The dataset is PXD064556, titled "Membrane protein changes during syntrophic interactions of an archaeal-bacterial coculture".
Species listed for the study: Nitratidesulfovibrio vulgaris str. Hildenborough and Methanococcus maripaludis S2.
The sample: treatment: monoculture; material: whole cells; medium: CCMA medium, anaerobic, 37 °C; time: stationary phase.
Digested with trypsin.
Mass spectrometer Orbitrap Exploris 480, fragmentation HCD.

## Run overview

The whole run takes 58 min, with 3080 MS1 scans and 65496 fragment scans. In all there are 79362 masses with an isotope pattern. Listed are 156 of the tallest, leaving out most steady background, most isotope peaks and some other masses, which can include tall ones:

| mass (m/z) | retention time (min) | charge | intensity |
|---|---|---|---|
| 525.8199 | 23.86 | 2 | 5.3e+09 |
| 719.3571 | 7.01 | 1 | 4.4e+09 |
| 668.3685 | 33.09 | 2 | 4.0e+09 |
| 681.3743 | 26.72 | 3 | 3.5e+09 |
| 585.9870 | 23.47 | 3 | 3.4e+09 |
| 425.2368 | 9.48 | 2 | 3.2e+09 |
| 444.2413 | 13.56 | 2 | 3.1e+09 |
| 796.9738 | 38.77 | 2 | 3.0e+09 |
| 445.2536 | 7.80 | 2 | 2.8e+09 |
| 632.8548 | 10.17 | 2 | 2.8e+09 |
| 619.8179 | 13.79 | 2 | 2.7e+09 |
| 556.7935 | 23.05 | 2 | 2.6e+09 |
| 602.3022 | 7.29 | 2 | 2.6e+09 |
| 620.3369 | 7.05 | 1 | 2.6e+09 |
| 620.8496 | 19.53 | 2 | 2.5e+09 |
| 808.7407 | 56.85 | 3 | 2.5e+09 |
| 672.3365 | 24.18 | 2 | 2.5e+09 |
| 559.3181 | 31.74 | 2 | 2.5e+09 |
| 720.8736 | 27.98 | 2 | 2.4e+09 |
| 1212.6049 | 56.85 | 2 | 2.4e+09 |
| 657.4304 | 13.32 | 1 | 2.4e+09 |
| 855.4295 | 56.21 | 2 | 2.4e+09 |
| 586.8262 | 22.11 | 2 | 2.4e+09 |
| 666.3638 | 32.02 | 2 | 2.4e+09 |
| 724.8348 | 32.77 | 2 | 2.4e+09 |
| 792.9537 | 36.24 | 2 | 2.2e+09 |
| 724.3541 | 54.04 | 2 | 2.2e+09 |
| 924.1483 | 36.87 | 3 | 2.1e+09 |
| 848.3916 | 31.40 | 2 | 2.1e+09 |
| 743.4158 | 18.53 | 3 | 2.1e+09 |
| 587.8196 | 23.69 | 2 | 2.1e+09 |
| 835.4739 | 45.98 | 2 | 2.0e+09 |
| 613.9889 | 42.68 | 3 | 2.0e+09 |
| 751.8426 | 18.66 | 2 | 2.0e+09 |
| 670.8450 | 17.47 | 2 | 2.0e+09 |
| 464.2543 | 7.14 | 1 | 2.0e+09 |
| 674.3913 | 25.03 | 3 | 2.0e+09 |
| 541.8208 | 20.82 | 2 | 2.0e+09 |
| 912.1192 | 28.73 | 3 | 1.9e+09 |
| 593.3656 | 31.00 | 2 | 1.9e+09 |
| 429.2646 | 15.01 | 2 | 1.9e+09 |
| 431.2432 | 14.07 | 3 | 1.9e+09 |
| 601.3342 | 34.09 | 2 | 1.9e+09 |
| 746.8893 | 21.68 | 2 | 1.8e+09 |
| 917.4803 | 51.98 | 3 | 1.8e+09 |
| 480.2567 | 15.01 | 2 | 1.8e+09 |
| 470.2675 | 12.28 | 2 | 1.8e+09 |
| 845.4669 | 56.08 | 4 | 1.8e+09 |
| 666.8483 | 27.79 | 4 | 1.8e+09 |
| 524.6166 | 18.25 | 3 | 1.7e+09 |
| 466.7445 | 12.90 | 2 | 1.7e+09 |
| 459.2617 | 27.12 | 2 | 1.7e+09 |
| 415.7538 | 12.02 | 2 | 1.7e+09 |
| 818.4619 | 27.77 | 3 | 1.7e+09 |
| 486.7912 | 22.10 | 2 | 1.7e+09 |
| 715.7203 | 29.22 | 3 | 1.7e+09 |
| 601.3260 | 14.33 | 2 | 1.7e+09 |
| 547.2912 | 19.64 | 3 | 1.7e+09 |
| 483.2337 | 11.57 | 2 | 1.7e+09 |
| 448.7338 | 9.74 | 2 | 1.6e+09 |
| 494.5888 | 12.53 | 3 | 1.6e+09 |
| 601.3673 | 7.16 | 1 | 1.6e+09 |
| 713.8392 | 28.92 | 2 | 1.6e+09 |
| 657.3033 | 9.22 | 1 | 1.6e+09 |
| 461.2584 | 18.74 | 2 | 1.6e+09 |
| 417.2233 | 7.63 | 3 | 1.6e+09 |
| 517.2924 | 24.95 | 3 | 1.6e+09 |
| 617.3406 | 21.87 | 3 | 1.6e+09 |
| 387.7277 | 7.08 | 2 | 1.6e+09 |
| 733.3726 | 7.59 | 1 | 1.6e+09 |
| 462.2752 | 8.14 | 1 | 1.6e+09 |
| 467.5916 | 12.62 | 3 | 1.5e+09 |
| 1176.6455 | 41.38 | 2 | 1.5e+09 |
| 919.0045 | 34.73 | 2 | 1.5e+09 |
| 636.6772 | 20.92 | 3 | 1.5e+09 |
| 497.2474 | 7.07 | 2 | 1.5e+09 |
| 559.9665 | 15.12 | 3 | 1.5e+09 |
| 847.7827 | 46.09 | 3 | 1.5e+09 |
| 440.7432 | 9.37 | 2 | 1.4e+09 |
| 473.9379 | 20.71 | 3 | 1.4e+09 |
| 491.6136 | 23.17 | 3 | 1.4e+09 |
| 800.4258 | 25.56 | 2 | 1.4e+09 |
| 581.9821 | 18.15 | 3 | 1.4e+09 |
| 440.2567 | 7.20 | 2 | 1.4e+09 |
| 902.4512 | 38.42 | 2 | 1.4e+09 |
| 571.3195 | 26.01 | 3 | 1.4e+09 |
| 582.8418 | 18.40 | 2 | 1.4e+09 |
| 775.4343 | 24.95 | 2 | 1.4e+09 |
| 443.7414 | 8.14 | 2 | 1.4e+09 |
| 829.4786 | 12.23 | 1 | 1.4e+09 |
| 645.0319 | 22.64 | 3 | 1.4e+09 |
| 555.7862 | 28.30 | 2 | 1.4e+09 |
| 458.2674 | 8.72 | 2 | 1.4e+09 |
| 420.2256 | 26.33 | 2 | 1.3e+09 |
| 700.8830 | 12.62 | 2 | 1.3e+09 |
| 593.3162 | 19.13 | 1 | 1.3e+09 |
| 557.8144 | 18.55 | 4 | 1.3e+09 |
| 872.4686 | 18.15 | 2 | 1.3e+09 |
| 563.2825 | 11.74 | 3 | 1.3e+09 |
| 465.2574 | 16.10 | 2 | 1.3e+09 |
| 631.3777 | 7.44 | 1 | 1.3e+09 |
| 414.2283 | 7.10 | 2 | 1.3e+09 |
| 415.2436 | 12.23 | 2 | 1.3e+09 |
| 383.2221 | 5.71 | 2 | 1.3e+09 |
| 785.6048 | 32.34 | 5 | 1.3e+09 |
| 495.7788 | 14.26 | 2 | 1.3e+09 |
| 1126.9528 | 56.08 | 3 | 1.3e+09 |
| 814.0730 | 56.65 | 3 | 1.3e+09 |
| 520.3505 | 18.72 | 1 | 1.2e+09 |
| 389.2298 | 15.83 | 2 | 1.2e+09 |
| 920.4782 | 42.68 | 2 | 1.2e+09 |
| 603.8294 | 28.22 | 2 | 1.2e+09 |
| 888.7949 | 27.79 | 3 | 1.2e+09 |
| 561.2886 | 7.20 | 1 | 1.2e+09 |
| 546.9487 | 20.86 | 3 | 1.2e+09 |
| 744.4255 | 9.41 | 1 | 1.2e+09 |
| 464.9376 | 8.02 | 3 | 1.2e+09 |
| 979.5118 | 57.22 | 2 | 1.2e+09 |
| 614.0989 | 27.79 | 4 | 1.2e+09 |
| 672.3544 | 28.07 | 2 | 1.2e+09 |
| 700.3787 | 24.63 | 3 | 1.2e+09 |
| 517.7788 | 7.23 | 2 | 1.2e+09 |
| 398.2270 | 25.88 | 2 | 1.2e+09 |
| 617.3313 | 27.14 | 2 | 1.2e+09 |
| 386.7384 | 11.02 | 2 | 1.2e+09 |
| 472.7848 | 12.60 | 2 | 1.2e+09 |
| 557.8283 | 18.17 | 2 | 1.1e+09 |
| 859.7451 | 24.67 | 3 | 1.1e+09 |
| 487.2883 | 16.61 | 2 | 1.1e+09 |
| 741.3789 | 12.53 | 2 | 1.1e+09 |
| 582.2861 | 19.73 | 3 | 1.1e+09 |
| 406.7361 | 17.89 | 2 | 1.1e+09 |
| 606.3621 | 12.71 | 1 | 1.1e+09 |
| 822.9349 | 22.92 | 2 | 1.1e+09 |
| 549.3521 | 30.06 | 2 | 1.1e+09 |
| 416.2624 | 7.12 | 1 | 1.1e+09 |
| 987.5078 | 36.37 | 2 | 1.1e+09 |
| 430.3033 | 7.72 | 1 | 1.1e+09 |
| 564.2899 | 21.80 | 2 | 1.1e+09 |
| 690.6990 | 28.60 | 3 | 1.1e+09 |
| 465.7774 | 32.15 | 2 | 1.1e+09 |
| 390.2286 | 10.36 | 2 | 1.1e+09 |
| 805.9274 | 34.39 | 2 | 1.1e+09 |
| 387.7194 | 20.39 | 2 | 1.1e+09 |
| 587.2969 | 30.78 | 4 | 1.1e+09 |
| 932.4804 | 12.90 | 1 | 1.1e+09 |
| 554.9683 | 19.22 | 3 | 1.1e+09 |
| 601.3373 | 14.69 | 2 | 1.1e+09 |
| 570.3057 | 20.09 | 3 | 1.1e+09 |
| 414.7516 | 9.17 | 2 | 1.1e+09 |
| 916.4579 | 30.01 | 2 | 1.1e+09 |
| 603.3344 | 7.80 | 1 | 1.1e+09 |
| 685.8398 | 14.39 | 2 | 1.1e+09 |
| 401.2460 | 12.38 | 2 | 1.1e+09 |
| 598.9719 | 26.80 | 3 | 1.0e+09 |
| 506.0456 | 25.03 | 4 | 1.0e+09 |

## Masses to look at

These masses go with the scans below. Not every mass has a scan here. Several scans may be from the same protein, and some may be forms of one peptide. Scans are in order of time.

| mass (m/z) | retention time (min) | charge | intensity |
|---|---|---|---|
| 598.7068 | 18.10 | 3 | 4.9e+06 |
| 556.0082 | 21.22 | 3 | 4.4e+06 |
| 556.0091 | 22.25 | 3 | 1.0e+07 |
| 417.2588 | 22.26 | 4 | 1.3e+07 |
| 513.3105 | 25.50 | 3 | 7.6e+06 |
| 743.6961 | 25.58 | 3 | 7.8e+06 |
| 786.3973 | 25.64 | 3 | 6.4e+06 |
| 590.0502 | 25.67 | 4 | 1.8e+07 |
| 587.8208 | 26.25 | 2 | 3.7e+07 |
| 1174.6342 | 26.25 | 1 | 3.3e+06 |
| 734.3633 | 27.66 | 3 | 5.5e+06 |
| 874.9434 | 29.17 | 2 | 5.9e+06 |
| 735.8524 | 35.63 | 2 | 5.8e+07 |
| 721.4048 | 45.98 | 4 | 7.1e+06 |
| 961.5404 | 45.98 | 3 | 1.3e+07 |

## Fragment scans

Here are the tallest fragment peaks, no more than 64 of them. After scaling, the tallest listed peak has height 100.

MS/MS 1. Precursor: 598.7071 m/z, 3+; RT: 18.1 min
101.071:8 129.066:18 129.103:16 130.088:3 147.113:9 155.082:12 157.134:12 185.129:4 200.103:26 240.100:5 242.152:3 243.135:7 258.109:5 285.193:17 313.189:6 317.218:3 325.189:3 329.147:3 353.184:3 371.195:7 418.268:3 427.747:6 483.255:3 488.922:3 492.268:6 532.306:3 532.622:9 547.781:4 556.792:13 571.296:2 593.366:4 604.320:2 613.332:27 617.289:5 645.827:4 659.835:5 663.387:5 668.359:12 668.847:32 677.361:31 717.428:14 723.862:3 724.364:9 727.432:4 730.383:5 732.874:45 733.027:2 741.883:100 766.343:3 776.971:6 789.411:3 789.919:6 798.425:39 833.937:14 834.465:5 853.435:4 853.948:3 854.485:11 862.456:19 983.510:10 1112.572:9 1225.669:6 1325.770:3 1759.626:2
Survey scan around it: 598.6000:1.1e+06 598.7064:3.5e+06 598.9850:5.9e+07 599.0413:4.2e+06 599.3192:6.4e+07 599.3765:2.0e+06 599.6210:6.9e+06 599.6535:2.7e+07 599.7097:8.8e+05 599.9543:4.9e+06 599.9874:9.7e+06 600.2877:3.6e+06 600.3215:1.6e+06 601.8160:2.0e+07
Explained peaks:
y1+: 147.113
y11+: 1325.770
y11++: 663.387
y12++: 727.432
y13++: 776.971
y1-H2O+: 129.103
y1-NH3+: 130.088
immonium Q: 101.071
Match: KIVKPLEYGLQHLKK (very low); KLVKPLEYGLQHLKK (very low)
The I/L forms fit the peaks equally well.
Source protein: Probable tRNA pseudouridine synthase B (truB, Q6LWM3), if the peptide is right
Probable co-eluting peptide: AGAIEQLEEHGKNTGIK/3 at m/z 598.99, with b2+ 129.066, b3+ 200.103, b4+ 313.189, y3+ 317.218, y4+ 418.268, y7+ 717.428, y8+ 854.485, y10+ 1112.572, y11+ 1225.669

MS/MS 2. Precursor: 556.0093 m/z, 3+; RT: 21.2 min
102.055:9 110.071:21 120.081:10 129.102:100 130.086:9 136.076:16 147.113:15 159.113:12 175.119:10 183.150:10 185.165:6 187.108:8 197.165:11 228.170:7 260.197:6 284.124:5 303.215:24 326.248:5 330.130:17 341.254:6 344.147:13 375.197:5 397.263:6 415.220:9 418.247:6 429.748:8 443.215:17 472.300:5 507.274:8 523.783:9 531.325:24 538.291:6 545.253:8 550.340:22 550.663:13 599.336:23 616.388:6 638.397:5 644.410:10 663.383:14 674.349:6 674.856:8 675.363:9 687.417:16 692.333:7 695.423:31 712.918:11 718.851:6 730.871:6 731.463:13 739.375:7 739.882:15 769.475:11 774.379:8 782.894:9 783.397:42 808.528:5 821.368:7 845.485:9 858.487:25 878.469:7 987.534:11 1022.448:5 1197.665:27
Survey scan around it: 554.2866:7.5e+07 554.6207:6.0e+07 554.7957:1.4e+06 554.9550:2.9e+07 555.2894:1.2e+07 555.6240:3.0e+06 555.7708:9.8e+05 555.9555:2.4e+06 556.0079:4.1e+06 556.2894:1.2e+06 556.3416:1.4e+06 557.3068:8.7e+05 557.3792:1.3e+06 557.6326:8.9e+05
Explained peaks:
y1+: 147.113
y2+: 260.197
y3+: 397.263
y5+: 638.397
y6+: 695.423
y7+: 858.487
y7++: 429.748
y8+: 987.534
y10+: 1197.665
y10++: 599.336
y11++: 663.383
y12++: 712.918
b3+: 341.254
b7+: 808.528
y1-H2O+: 129.102
y1-NH3+: 130.086
precursor-NH3+++: 550.340
immonium E: 102.055
immonium H: 110.071
immonium Y: 136.076
Match: KIVKPLEYGLQHLK (low); KLVKPLEYGLQHLK (low)
The I/L forms fit the peaks equally well.
Source protein: Probable tRNA pseudouridine synthase B (truB, Q6LWM3)

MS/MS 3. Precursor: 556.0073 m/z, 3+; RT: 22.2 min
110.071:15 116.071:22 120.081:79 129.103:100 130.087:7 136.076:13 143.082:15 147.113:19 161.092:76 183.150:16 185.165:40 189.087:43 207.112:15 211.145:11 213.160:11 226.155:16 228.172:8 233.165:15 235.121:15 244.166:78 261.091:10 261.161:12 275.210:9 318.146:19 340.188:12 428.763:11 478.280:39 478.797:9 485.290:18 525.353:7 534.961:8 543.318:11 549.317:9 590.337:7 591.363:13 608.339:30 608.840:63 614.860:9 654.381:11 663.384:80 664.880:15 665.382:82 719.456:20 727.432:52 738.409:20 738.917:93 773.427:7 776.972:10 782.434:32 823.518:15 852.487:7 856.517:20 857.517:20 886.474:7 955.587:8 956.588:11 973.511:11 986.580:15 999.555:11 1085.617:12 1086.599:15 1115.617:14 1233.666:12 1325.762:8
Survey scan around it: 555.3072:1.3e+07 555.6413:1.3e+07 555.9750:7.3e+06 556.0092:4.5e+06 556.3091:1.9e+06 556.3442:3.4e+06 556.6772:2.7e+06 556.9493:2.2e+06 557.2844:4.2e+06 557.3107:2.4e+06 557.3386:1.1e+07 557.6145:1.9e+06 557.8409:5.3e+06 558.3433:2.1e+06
Explained peaks:
y1+: 147.113
y2+: 275.210
y4+: 525.353
y7+: 823.518
y8+: 986.580
y9+: 1115.617
y10++: 614.860
y11+: 1325.762
y11++: 663.384
y12++: 727.432
y12+++: 485.290
y13++: 776.972
b2+: 213.160
y1-H2O+: 129.103
y1-NH3+: 130.087
y11-H2O++: 654.381
b4-NH3++: 211.145
a2+: 185.165
int PLE: 340.188
immonium H: 110.071
immonium Y: 136.076
Match: IVKPLEYGLQHLKK (low); LVKPLEYGLQHLKK (low)
The I/L forms fit the peaks equally well.
Source protein: Probable tRNA pseudouridine synthase B (truB, Q6LWM3)
Probable co-eluting peptide: TSFLMEVHKIPHPK/3 at m/z 555.31, with b2+ 189.087, y2+ 244.166, y4+ 478.280, y5+ 591.363, y6+ 719.456, y7+ 856.517, y8+ 955.587

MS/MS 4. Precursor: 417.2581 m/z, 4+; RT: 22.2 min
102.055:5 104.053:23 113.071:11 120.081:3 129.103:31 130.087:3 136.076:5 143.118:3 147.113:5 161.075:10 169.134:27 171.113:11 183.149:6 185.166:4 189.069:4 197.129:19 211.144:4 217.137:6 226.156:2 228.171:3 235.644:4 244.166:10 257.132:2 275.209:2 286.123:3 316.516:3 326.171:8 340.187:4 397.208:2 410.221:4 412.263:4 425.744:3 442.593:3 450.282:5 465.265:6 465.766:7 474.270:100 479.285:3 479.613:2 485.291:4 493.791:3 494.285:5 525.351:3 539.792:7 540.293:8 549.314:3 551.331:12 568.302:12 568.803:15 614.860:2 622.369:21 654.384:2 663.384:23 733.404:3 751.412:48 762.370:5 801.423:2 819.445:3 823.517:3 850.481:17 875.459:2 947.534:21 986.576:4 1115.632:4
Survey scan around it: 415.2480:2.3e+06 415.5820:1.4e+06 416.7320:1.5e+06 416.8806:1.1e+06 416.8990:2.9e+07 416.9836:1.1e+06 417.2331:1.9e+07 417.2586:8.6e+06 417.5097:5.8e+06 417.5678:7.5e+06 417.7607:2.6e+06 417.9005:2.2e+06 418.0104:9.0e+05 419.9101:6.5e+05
Explained peaks:
y1+: 147.113
y2+: 275.209
y4+: 525.351
y7+: 823.517
y7++: 412.263
y8+: 986.576
y8++: 493.791
y9+: 1115.632
y10++: 614.860
y11++: 663.384
y11+++: 442.593
y12+++: 485.291
y1-H2O+: 129.103
y1-NH3+: 130.087
y9-H2O++: 549.314
y11-H2O++: 654.384
b4-NH3++: 211.144
a2+: 185.166
immonium E: 102.055
immonium Y: 136.076
Match: IVKPLEYGLQHLKK (low); LVKPLEYGLQHLKK (low)
The I/L forms fit the peaks equally well.
Source protein: Probable tRNA pseudouridine synthase B (truB, Q6LWM3)
Probable co-eluting peptide: IGMPVEATFRK/3 at m/z 416.90, with b2+ 171.113, y3+ 450.282, y4+ 551.331, y5+ 622.369, y6+ 751.412, y7+ 850.481, y8+ 947.534

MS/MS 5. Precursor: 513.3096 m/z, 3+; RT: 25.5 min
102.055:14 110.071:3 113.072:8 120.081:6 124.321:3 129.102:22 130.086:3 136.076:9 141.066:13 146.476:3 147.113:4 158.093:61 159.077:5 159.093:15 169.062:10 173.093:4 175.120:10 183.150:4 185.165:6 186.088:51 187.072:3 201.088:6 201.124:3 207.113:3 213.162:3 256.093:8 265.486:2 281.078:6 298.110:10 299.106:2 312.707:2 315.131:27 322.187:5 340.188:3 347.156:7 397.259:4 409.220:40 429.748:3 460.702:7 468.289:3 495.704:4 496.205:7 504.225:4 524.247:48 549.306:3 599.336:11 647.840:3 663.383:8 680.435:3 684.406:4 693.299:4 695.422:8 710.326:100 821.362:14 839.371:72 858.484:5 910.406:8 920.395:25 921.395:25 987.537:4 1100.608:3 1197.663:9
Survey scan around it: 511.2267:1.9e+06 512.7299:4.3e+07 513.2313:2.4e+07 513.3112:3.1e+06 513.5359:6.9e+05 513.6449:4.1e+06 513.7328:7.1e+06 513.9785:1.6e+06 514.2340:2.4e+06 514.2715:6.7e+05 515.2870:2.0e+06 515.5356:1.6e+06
Explained peaks:
y1+: 147.113
y3+: 397.259
y6+: 695.422
y7+: 858.484
y7++: 429.748
y8+: 987.537
y9+: 1100.608
y10+: 1197.663
y10++: 599.336
y11++: 663.383
b2+: 213.162
b6+: 680.435
y1-H2O+: 129.102
y1-NH3+: 130.086
a2+: 185.165
immonium E: 102.055
immonium H: 110.071
immonium Y: 136.076
Match: IVKPLEYGLQHLK (low); LVKPLEYGLQHLK (low)
The I/L forms fit the peaks equally well.
Source protein: Probable tRNA pseudouridine synthase B (truB, Q6LWM3)
Probable co-eluting peptide: NAEWDSFR/2 at m/z 512.73, with y1+ 175.120, b2+ 186.088, b3+ 315.131, y2+ 322.187, y3+ 409.220, y4+ 524.247, y5+ 710.326, y6+ 839.371, y7+ 910.406

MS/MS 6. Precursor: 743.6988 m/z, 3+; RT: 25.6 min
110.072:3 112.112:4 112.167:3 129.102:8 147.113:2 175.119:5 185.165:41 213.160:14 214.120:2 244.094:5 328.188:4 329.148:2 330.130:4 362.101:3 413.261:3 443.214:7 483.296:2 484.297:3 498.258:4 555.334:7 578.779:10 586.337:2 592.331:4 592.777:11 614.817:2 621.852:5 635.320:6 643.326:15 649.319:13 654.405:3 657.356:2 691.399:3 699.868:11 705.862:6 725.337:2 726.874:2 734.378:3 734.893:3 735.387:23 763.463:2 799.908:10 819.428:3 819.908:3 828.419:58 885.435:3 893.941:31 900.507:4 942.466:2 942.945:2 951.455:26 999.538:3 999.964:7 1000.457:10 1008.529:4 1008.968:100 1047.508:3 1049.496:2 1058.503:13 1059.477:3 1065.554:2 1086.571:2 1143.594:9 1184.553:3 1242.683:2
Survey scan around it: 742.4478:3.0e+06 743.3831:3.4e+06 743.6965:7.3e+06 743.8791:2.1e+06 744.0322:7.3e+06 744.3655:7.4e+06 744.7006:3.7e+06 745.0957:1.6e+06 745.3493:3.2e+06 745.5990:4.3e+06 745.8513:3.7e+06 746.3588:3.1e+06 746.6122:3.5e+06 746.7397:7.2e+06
Explained peaks:
y1+: 175.119
y10++: 614.817
y11++: 643.326
y12++: 699.868
y13++: 735.387
y14++: 799.908
y15++: 828.419
y16++: 893.941
y17++: 951.455
y18++: 1008.968
y19++: 1058.503
b2+: 213.160
b3+: 328.188
b4+: 443.214
y4-H2O+: 555.334
y13-NH3++: 726.874
y15-NH3++: 819.908
y17-NH3++: 942.945
y18-H2O++: 999.964
y18-NH3++: 1000.457
y19-H2O++: 1049.496
a2+: 185.165
int VDD: 330.130
int DDM: 362.101
immonium H: 110.072
Match: LVDDMGEALGTSAHMQELRR (high)
Source protein: Probable tRNA pseudouridine synthase B (truB, Q6LWM3)

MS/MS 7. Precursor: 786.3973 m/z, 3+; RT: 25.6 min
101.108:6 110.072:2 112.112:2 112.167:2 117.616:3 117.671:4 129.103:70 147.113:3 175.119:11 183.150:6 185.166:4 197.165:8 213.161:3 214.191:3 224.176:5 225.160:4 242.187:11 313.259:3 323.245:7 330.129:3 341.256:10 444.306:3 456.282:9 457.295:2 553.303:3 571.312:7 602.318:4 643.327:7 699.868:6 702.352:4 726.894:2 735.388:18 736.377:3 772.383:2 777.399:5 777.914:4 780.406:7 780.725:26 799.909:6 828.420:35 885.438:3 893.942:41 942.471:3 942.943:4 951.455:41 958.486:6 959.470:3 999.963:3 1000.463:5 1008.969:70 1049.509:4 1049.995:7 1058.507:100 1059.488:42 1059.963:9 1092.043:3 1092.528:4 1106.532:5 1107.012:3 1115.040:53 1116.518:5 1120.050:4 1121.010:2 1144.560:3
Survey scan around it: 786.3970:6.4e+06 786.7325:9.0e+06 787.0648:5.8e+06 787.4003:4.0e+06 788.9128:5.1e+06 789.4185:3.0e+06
Against scan 6, the neutral mass is about 128.10 Da heavier. Recurring here: scan 6's y12++, y13++, y14++, y15++, y16++, y17++, y18++ and y19++. Shifted by that mass: scan 6's b2+ to 341.256 (b3+ here), b3+ to 456.282 (b4+ here), b4+ to 571.312 (b5+ here).
Explained peaks:
y1+: 175.119
y3+: 444.306
y11++: 643.327
y12++: 699.868
y13++: 735.388
y14++: 799.909
y15++: 828.420
y16++: 893.942
y17++: 951.455
y18++: 1008.969
y19++: 1058.507
y20++: 1115.040
b2+: 242.187
b3+: 341.256
b4+: 456.282
b5+: 571.312
b6+: 702.352
b20++: 1092.043
y17-NH3++: 942.943
y18-H2O++: 999.963
y18-NH3++: 1000.463
y19-NH3++: 1049.995
y20-NH3++: 1106.532
b2-H2O+: 224.176
b2-NH3+: 225.160
b3-H2O+: 323.245
b5-H2O+: 553.303
a1+: 101.108
a2+: 214.191
a3+: 313.259
precursor-NH3+++: 780.725
int LV-CO: 185.166
int LV: 213.161
int VDD: 330.129
immonium H: 110.072
Match: KLVDDMGEALGTSAHMQELRR (high)
Source protein: Probable tRNA pseudouridine synthase B (truB, Q6LWM3)

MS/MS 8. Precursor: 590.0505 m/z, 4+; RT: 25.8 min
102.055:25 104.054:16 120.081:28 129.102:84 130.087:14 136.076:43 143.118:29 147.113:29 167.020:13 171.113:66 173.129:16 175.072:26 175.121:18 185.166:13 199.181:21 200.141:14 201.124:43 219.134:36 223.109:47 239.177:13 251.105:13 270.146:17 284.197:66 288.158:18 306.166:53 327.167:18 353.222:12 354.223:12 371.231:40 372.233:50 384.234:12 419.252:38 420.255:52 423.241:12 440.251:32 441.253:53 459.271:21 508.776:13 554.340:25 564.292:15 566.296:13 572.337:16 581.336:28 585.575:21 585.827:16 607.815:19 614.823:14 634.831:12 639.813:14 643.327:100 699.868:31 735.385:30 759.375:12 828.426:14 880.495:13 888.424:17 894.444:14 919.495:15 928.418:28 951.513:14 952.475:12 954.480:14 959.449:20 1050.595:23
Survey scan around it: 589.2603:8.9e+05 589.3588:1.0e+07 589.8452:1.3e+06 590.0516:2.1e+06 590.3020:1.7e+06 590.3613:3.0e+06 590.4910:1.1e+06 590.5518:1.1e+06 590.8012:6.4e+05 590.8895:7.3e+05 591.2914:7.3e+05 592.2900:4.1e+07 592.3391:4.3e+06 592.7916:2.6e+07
The same neutral mass as scan 7, at another charge and at about the same time. Shared peaks include scan 7's y1+, y11++, y12++, y13++ and y15++.
Explained peaks:
y1+: 175.121
y9++: 564.292
y10++: 614.823
y11++: 643.327
y12++: 699.868
y13++: 735.385
y15++: 828.426
b7+: 759.375
b8+: 888.424
b9+: 959.449
y7-H2O+: 951.513
y7-NH3+: 952.475
immonium E: 102.055
immonium M: 104.054
Match: KLVDDMGEALGTSAHMQELRR (fairly high)
Source protein: Probable tRNA pseudouridine synthase B (truB, Q6LWM3)

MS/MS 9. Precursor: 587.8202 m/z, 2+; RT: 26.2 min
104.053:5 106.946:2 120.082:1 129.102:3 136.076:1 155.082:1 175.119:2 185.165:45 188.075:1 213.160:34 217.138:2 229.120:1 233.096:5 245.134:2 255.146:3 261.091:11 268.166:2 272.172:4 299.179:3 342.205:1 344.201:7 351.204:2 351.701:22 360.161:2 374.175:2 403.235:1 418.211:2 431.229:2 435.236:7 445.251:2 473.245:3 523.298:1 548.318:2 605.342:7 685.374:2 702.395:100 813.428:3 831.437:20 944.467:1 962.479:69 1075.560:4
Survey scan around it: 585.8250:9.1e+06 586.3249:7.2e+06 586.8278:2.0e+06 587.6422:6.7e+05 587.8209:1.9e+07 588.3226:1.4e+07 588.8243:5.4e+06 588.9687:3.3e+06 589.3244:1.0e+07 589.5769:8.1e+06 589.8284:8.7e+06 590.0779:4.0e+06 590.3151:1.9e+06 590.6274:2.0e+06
Explained peaks:
y1+: 175.119
y2+: 272.172
y3+: 435.236
y4+: 548.318
y5+: 605.342
y6+: 702.395
y6++: 351.701
y7+: 831.437
y8+: 962.479
y9+: 1075.560
b2+: 213.160
b3+: 344.201
b4+: 473.245
y2-NH3+: 255.146
y3-NH3+: 418.211
y6-NH3+: 685.374
y7-H2O+: 813.428
y8-H2O+: 944.467
a2+: 185.165
a4+: 445.251
int PG: 155.082
int IM-CO: 217.138
int ME-CO: 233.096
int IM: 245.134
int ME: 261.091
int PGI: 268.166
int IME: 374.175
int PGIY: 431.229
immonium M: 104.053
immonium Y: 136.076
Match: VIMEPGIYPR (high)
Source protein: Probable tRNA pseudouridine synthase B (truB, Q6LWM3)

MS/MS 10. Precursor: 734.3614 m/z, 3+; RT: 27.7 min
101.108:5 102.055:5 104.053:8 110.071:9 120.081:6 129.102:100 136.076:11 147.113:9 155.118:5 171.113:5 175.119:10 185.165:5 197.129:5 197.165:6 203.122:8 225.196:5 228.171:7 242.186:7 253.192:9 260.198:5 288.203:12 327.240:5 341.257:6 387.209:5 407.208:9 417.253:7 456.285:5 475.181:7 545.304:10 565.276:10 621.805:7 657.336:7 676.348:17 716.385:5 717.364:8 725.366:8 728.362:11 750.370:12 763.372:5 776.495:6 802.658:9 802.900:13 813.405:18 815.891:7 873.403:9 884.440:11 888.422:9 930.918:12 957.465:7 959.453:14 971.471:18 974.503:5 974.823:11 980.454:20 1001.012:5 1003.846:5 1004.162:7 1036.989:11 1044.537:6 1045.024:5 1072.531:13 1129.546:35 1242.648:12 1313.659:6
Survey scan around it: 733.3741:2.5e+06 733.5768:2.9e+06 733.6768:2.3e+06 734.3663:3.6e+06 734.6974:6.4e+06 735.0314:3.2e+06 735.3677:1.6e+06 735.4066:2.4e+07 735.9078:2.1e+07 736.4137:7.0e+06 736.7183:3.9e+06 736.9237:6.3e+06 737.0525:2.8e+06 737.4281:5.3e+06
Compared with scan 7, this peptide measures about 156.11 Da lighter. Recurring here: that scan's b2+, b3+, b4+ and y1+. Moved by the same mass, divided by the ion's charge: scan 7's y3+ to 288.203 (y2+ here), y12++ to 621.805 (y11++ here), y13++ to 657.336 (y12++ here), y15++ to 750.370 (y14++ here), y16++ to 815.891 (y15++ here).
Explained peaks:
y1+: 175.119
y2+: 288.203
y3+: 417.253
y4+: 545.304
y5+: 676.348
y6+: 813.405
y6++: 407.208
y7+: 884.440
y8+: 971.471
y11+: 1242.648
y11++: 621.805
y12+: 1313.659
y12++: 657.336
y14++: 750.370
y15++: 815.891
y16++: 873.403
y17++: 930.918
y18++: 980.454
y19++: 1036.989
b2+: 242.186
b3+: 341.257
b4+: 456.285
b8+: 888.422
b9+: 959.453
b10+: 1072.531
b11+: 1129.546
b11++: 565.276
b15++: 763.372
a1+: 101.108
a10+: 1044.537
precursor-H2O+++: 728.362
int LG: 171.113
immonium E: 102.055
immonium M: 104.053
immonium H: 110.071
Match: KLVDDMGEALGTSAHMQELR (high)
Source protein: Probable tRNA pseudouridine synthase B (truB, Q6LWM3)

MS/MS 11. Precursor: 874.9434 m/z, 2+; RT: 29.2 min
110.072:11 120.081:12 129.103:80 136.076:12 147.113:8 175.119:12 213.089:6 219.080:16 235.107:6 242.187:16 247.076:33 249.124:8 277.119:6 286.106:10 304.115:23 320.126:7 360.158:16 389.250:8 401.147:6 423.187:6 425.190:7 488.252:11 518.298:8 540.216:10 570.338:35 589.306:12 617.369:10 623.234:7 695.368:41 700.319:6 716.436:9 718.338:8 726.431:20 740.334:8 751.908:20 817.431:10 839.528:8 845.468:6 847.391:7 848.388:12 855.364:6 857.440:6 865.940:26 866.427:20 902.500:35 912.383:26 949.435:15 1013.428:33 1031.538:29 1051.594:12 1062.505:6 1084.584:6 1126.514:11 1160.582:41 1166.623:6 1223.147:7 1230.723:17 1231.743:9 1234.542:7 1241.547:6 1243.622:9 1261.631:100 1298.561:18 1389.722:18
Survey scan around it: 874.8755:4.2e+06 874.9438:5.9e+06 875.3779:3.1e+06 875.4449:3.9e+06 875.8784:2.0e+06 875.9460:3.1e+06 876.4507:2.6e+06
Explained peaks:
y1+: 175.119
y3+: 389.250
y4+: 518.298
y5+: 617.369
y6+: 716.436
y7+: 845.468
y8+: 902.500
y9+: 1031.538
y10+: 1160.582
y11+: 1261.631
y12+: 1389.722
y12++: 695.368
y13++: 751.908
y14++: 817.431
b2+: 247.076
b3+: 360.158
b4+: 488.252
b5+: 589.306
b6+: 718.338
b7+: 847.391
y11-H2O+: 1243.622
a2+: 219.080
precursor-H2O++: 865.940
precursor-NH3++: 866.427
int LK: 242.187
Match: DMLKTEEGEVVEITR (high)
Source protein: Probable tRNA pseudouridine synthase B (truB, Q6LWM3)
Probable co-eluting peptide: TSDFGDLTGDTVDM[+15.9949]MK/2 at m/z 874.88, with y1+ 147.113, b3+ 304.115, y3+ 425.190, y4+ 540.216, b6+ 623.234, y6+ 740.334, y7+ 855.364, y8+ 912.383, y9+ 1013.428, y10+ 1126.514, y11+ 1241.547, y12+ 1298.561

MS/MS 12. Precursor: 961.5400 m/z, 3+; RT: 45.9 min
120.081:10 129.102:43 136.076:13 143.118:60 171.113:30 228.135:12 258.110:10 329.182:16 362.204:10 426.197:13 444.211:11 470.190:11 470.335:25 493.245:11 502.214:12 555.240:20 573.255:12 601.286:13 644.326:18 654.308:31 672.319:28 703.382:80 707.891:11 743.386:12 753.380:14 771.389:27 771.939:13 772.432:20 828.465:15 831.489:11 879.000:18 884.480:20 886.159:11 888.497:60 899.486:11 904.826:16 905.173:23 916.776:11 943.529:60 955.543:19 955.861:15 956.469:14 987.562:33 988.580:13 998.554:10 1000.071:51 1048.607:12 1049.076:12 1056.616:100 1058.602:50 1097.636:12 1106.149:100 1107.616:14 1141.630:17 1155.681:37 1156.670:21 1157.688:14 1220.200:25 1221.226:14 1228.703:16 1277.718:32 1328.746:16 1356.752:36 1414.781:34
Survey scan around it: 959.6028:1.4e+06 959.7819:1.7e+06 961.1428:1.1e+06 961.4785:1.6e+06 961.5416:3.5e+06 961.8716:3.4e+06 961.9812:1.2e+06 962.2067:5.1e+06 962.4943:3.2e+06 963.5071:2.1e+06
Explained peaks:
y3+: 362.204
y4+: 493.245
y6+: 703.382
y7+: 831.489
y8+: 888.497
y9+: 987.562
y10+: 1058.602
y11+: 1157.688
y12+: 1228.703
y14+: 1414.781
y14++: 707.891
y15++: 771.939
y17++: 879.000
y18++: 943.529
y19++: 1000.071
y20++: 1056.616
y21++: 1106.149
y22++: 1155.681
y23++: 1220.200
y24++: 1277.718
y26++: 1356.752
b2+: 171.113
b3+: 228.135
b4+: 329.182
b5+: 444.211
b6+: 573.255
b7+: 672.319
b8+: 771.389
b9+: 884.480
y1-H2O+: 129.102
y21-NH3++: 1097.636
b5-H2O+: 426.197
b6-H2O+: 555.240
b7-H2O+: 654.308
b8-H2O+: 753.380
a2+: 143.118
a7+: 644.326
precursor-H2O+++: 955.543
precursor-NH3+++: 955.861
int GEA: 258.110
Match: GLGTDEVVLIETLKGEAVAVGKPLMNTK (low); GIGTDEVVLIETLKGEAVAVGKPLMNTK (low)
The I/L forms fit the peaks equally well.
Source protein: Probable tRNA pseudouridine synthase B (truB, Q6LWM3)

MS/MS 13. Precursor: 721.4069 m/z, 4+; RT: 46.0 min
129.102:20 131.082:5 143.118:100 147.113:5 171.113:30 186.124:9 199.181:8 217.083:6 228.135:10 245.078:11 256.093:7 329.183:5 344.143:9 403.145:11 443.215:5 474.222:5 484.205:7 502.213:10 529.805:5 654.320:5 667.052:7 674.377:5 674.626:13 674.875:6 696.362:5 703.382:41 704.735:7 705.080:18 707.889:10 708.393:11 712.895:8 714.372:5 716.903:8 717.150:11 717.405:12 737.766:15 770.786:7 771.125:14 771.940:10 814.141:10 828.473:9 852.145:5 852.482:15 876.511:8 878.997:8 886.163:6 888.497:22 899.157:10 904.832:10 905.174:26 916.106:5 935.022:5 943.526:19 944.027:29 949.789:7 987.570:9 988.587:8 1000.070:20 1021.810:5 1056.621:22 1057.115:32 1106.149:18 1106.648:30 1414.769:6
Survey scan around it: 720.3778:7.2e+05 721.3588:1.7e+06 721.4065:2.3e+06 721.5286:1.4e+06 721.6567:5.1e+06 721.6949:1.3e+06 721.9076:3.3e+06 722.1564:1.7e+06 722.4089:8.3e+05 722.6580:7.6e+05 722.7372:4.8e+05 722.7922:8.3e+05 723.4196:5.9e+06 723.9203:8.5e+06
Explained peaks:
y1+: 147.113
y6+: 703.382
y8+: 888.497
y9+: 987.570
y10++: 529.805
y14+: 1414.769
y14++: 707.889
y15++: 771.940
y16++: 828.473
y17++: 878.997
y18++: 943.526
y19++: 1000.070
y19+++: 667.052
y20++: 1056.621
y20+++: 704.735
y21++: 1106.149
y21+++: 737.766
y22+++: 770.786
y24+++: 852.145
y26+++: 904.832
b2+: 171.113
b3+: 228.135
b4+: 329.183
y1-H2O+: 129.102
y18-NH3++: 935.022
b7-H2O+: 654.320
a2+: 143.118
precursor-H2O++++: 716.903
precursor-NH3++++: 717.150
int KG: 186.124
int TD: 217.083
int DE: 245.078
int GTDE: 403.145
int DEVV: 443.215
y14++ isotope: 708.393
precursor-NH3++++ isotope: 717.405
y22+++ isotope: 771.125
y24+++ isotope: 852.482
y26+++ isotope: 905.174
y18++ isotope: 944.027
y20++ isotope: 1057.115
y21++ isotope: 1106.648
Match: GLGTDEVVLIETLKGEAVAVGKPLMNTK (low); GIGTDEVVLIETLKGEAVAVGKPLMNTK (low)
The I/L forms fit the peaks equally well.
Source protein: Probable tRNA pseudouridine synthase B (truB, Q6LWM3)

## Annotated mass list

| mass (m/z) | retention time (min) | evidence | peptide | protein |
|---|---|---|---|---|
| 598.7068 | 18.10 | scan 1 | KIVKPLEYGLQHLKK (only a guess) | truB, if the peptide is right |
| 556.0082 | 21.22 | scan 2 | KIVKPLEYGLQHLK (I or L uncertain) | truB |
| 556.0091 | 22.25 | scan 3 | IVKPLEYGLQHLKK (I or L uncertain) | truB |
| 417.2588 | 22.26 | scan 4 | IVKPLEYGLQHLKK (I or L uncertain) | truB |
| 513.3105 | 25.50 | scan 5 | IVKPLEYGLQHLK (I or L uncertain) | truB |
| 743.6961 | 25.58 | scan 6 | LVDDMGEALGTSAHMQELRR | truB |
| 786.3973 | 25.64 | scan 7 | KLVDDMGEALGTSAHMQELRR | truB |
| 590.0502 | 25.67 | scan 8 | KLVDDMGEALGTSAHMQELRR | truB |
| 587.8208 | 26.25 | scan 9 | VIMEPGIYPR | truB |
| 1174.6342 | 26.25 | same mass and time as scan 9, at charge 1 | VIMEPGIYPR | truB |
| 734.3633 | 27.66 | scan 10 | KLVDDMGEALGTSAHMQELR | truB |
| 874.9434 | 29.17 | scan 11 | DMLKTEEGEVVEITR | truB |
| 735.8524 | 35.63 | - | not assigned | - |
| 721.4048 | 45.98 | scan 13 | GLGTDEVVLIETLKGEAVAVGKPLMNTK (I or L uncertain) | truB |
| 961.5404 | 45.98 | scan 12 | GLGTDEVVLIETLKGEAVAVGKPLMNTK (I or L uncertain) | truB |

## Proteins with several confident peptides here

- Scans 2, 3, 4, 5, 6, 7, 8, 9, 10, 11, 12 and 13: 9 peptides of Probable tRNA pseudouridine synthase B (truB, Q6LWM3). These scans cover residues 166-186, 221-235 and 263-315 of its 333 residues. Scan 1 may belong here too.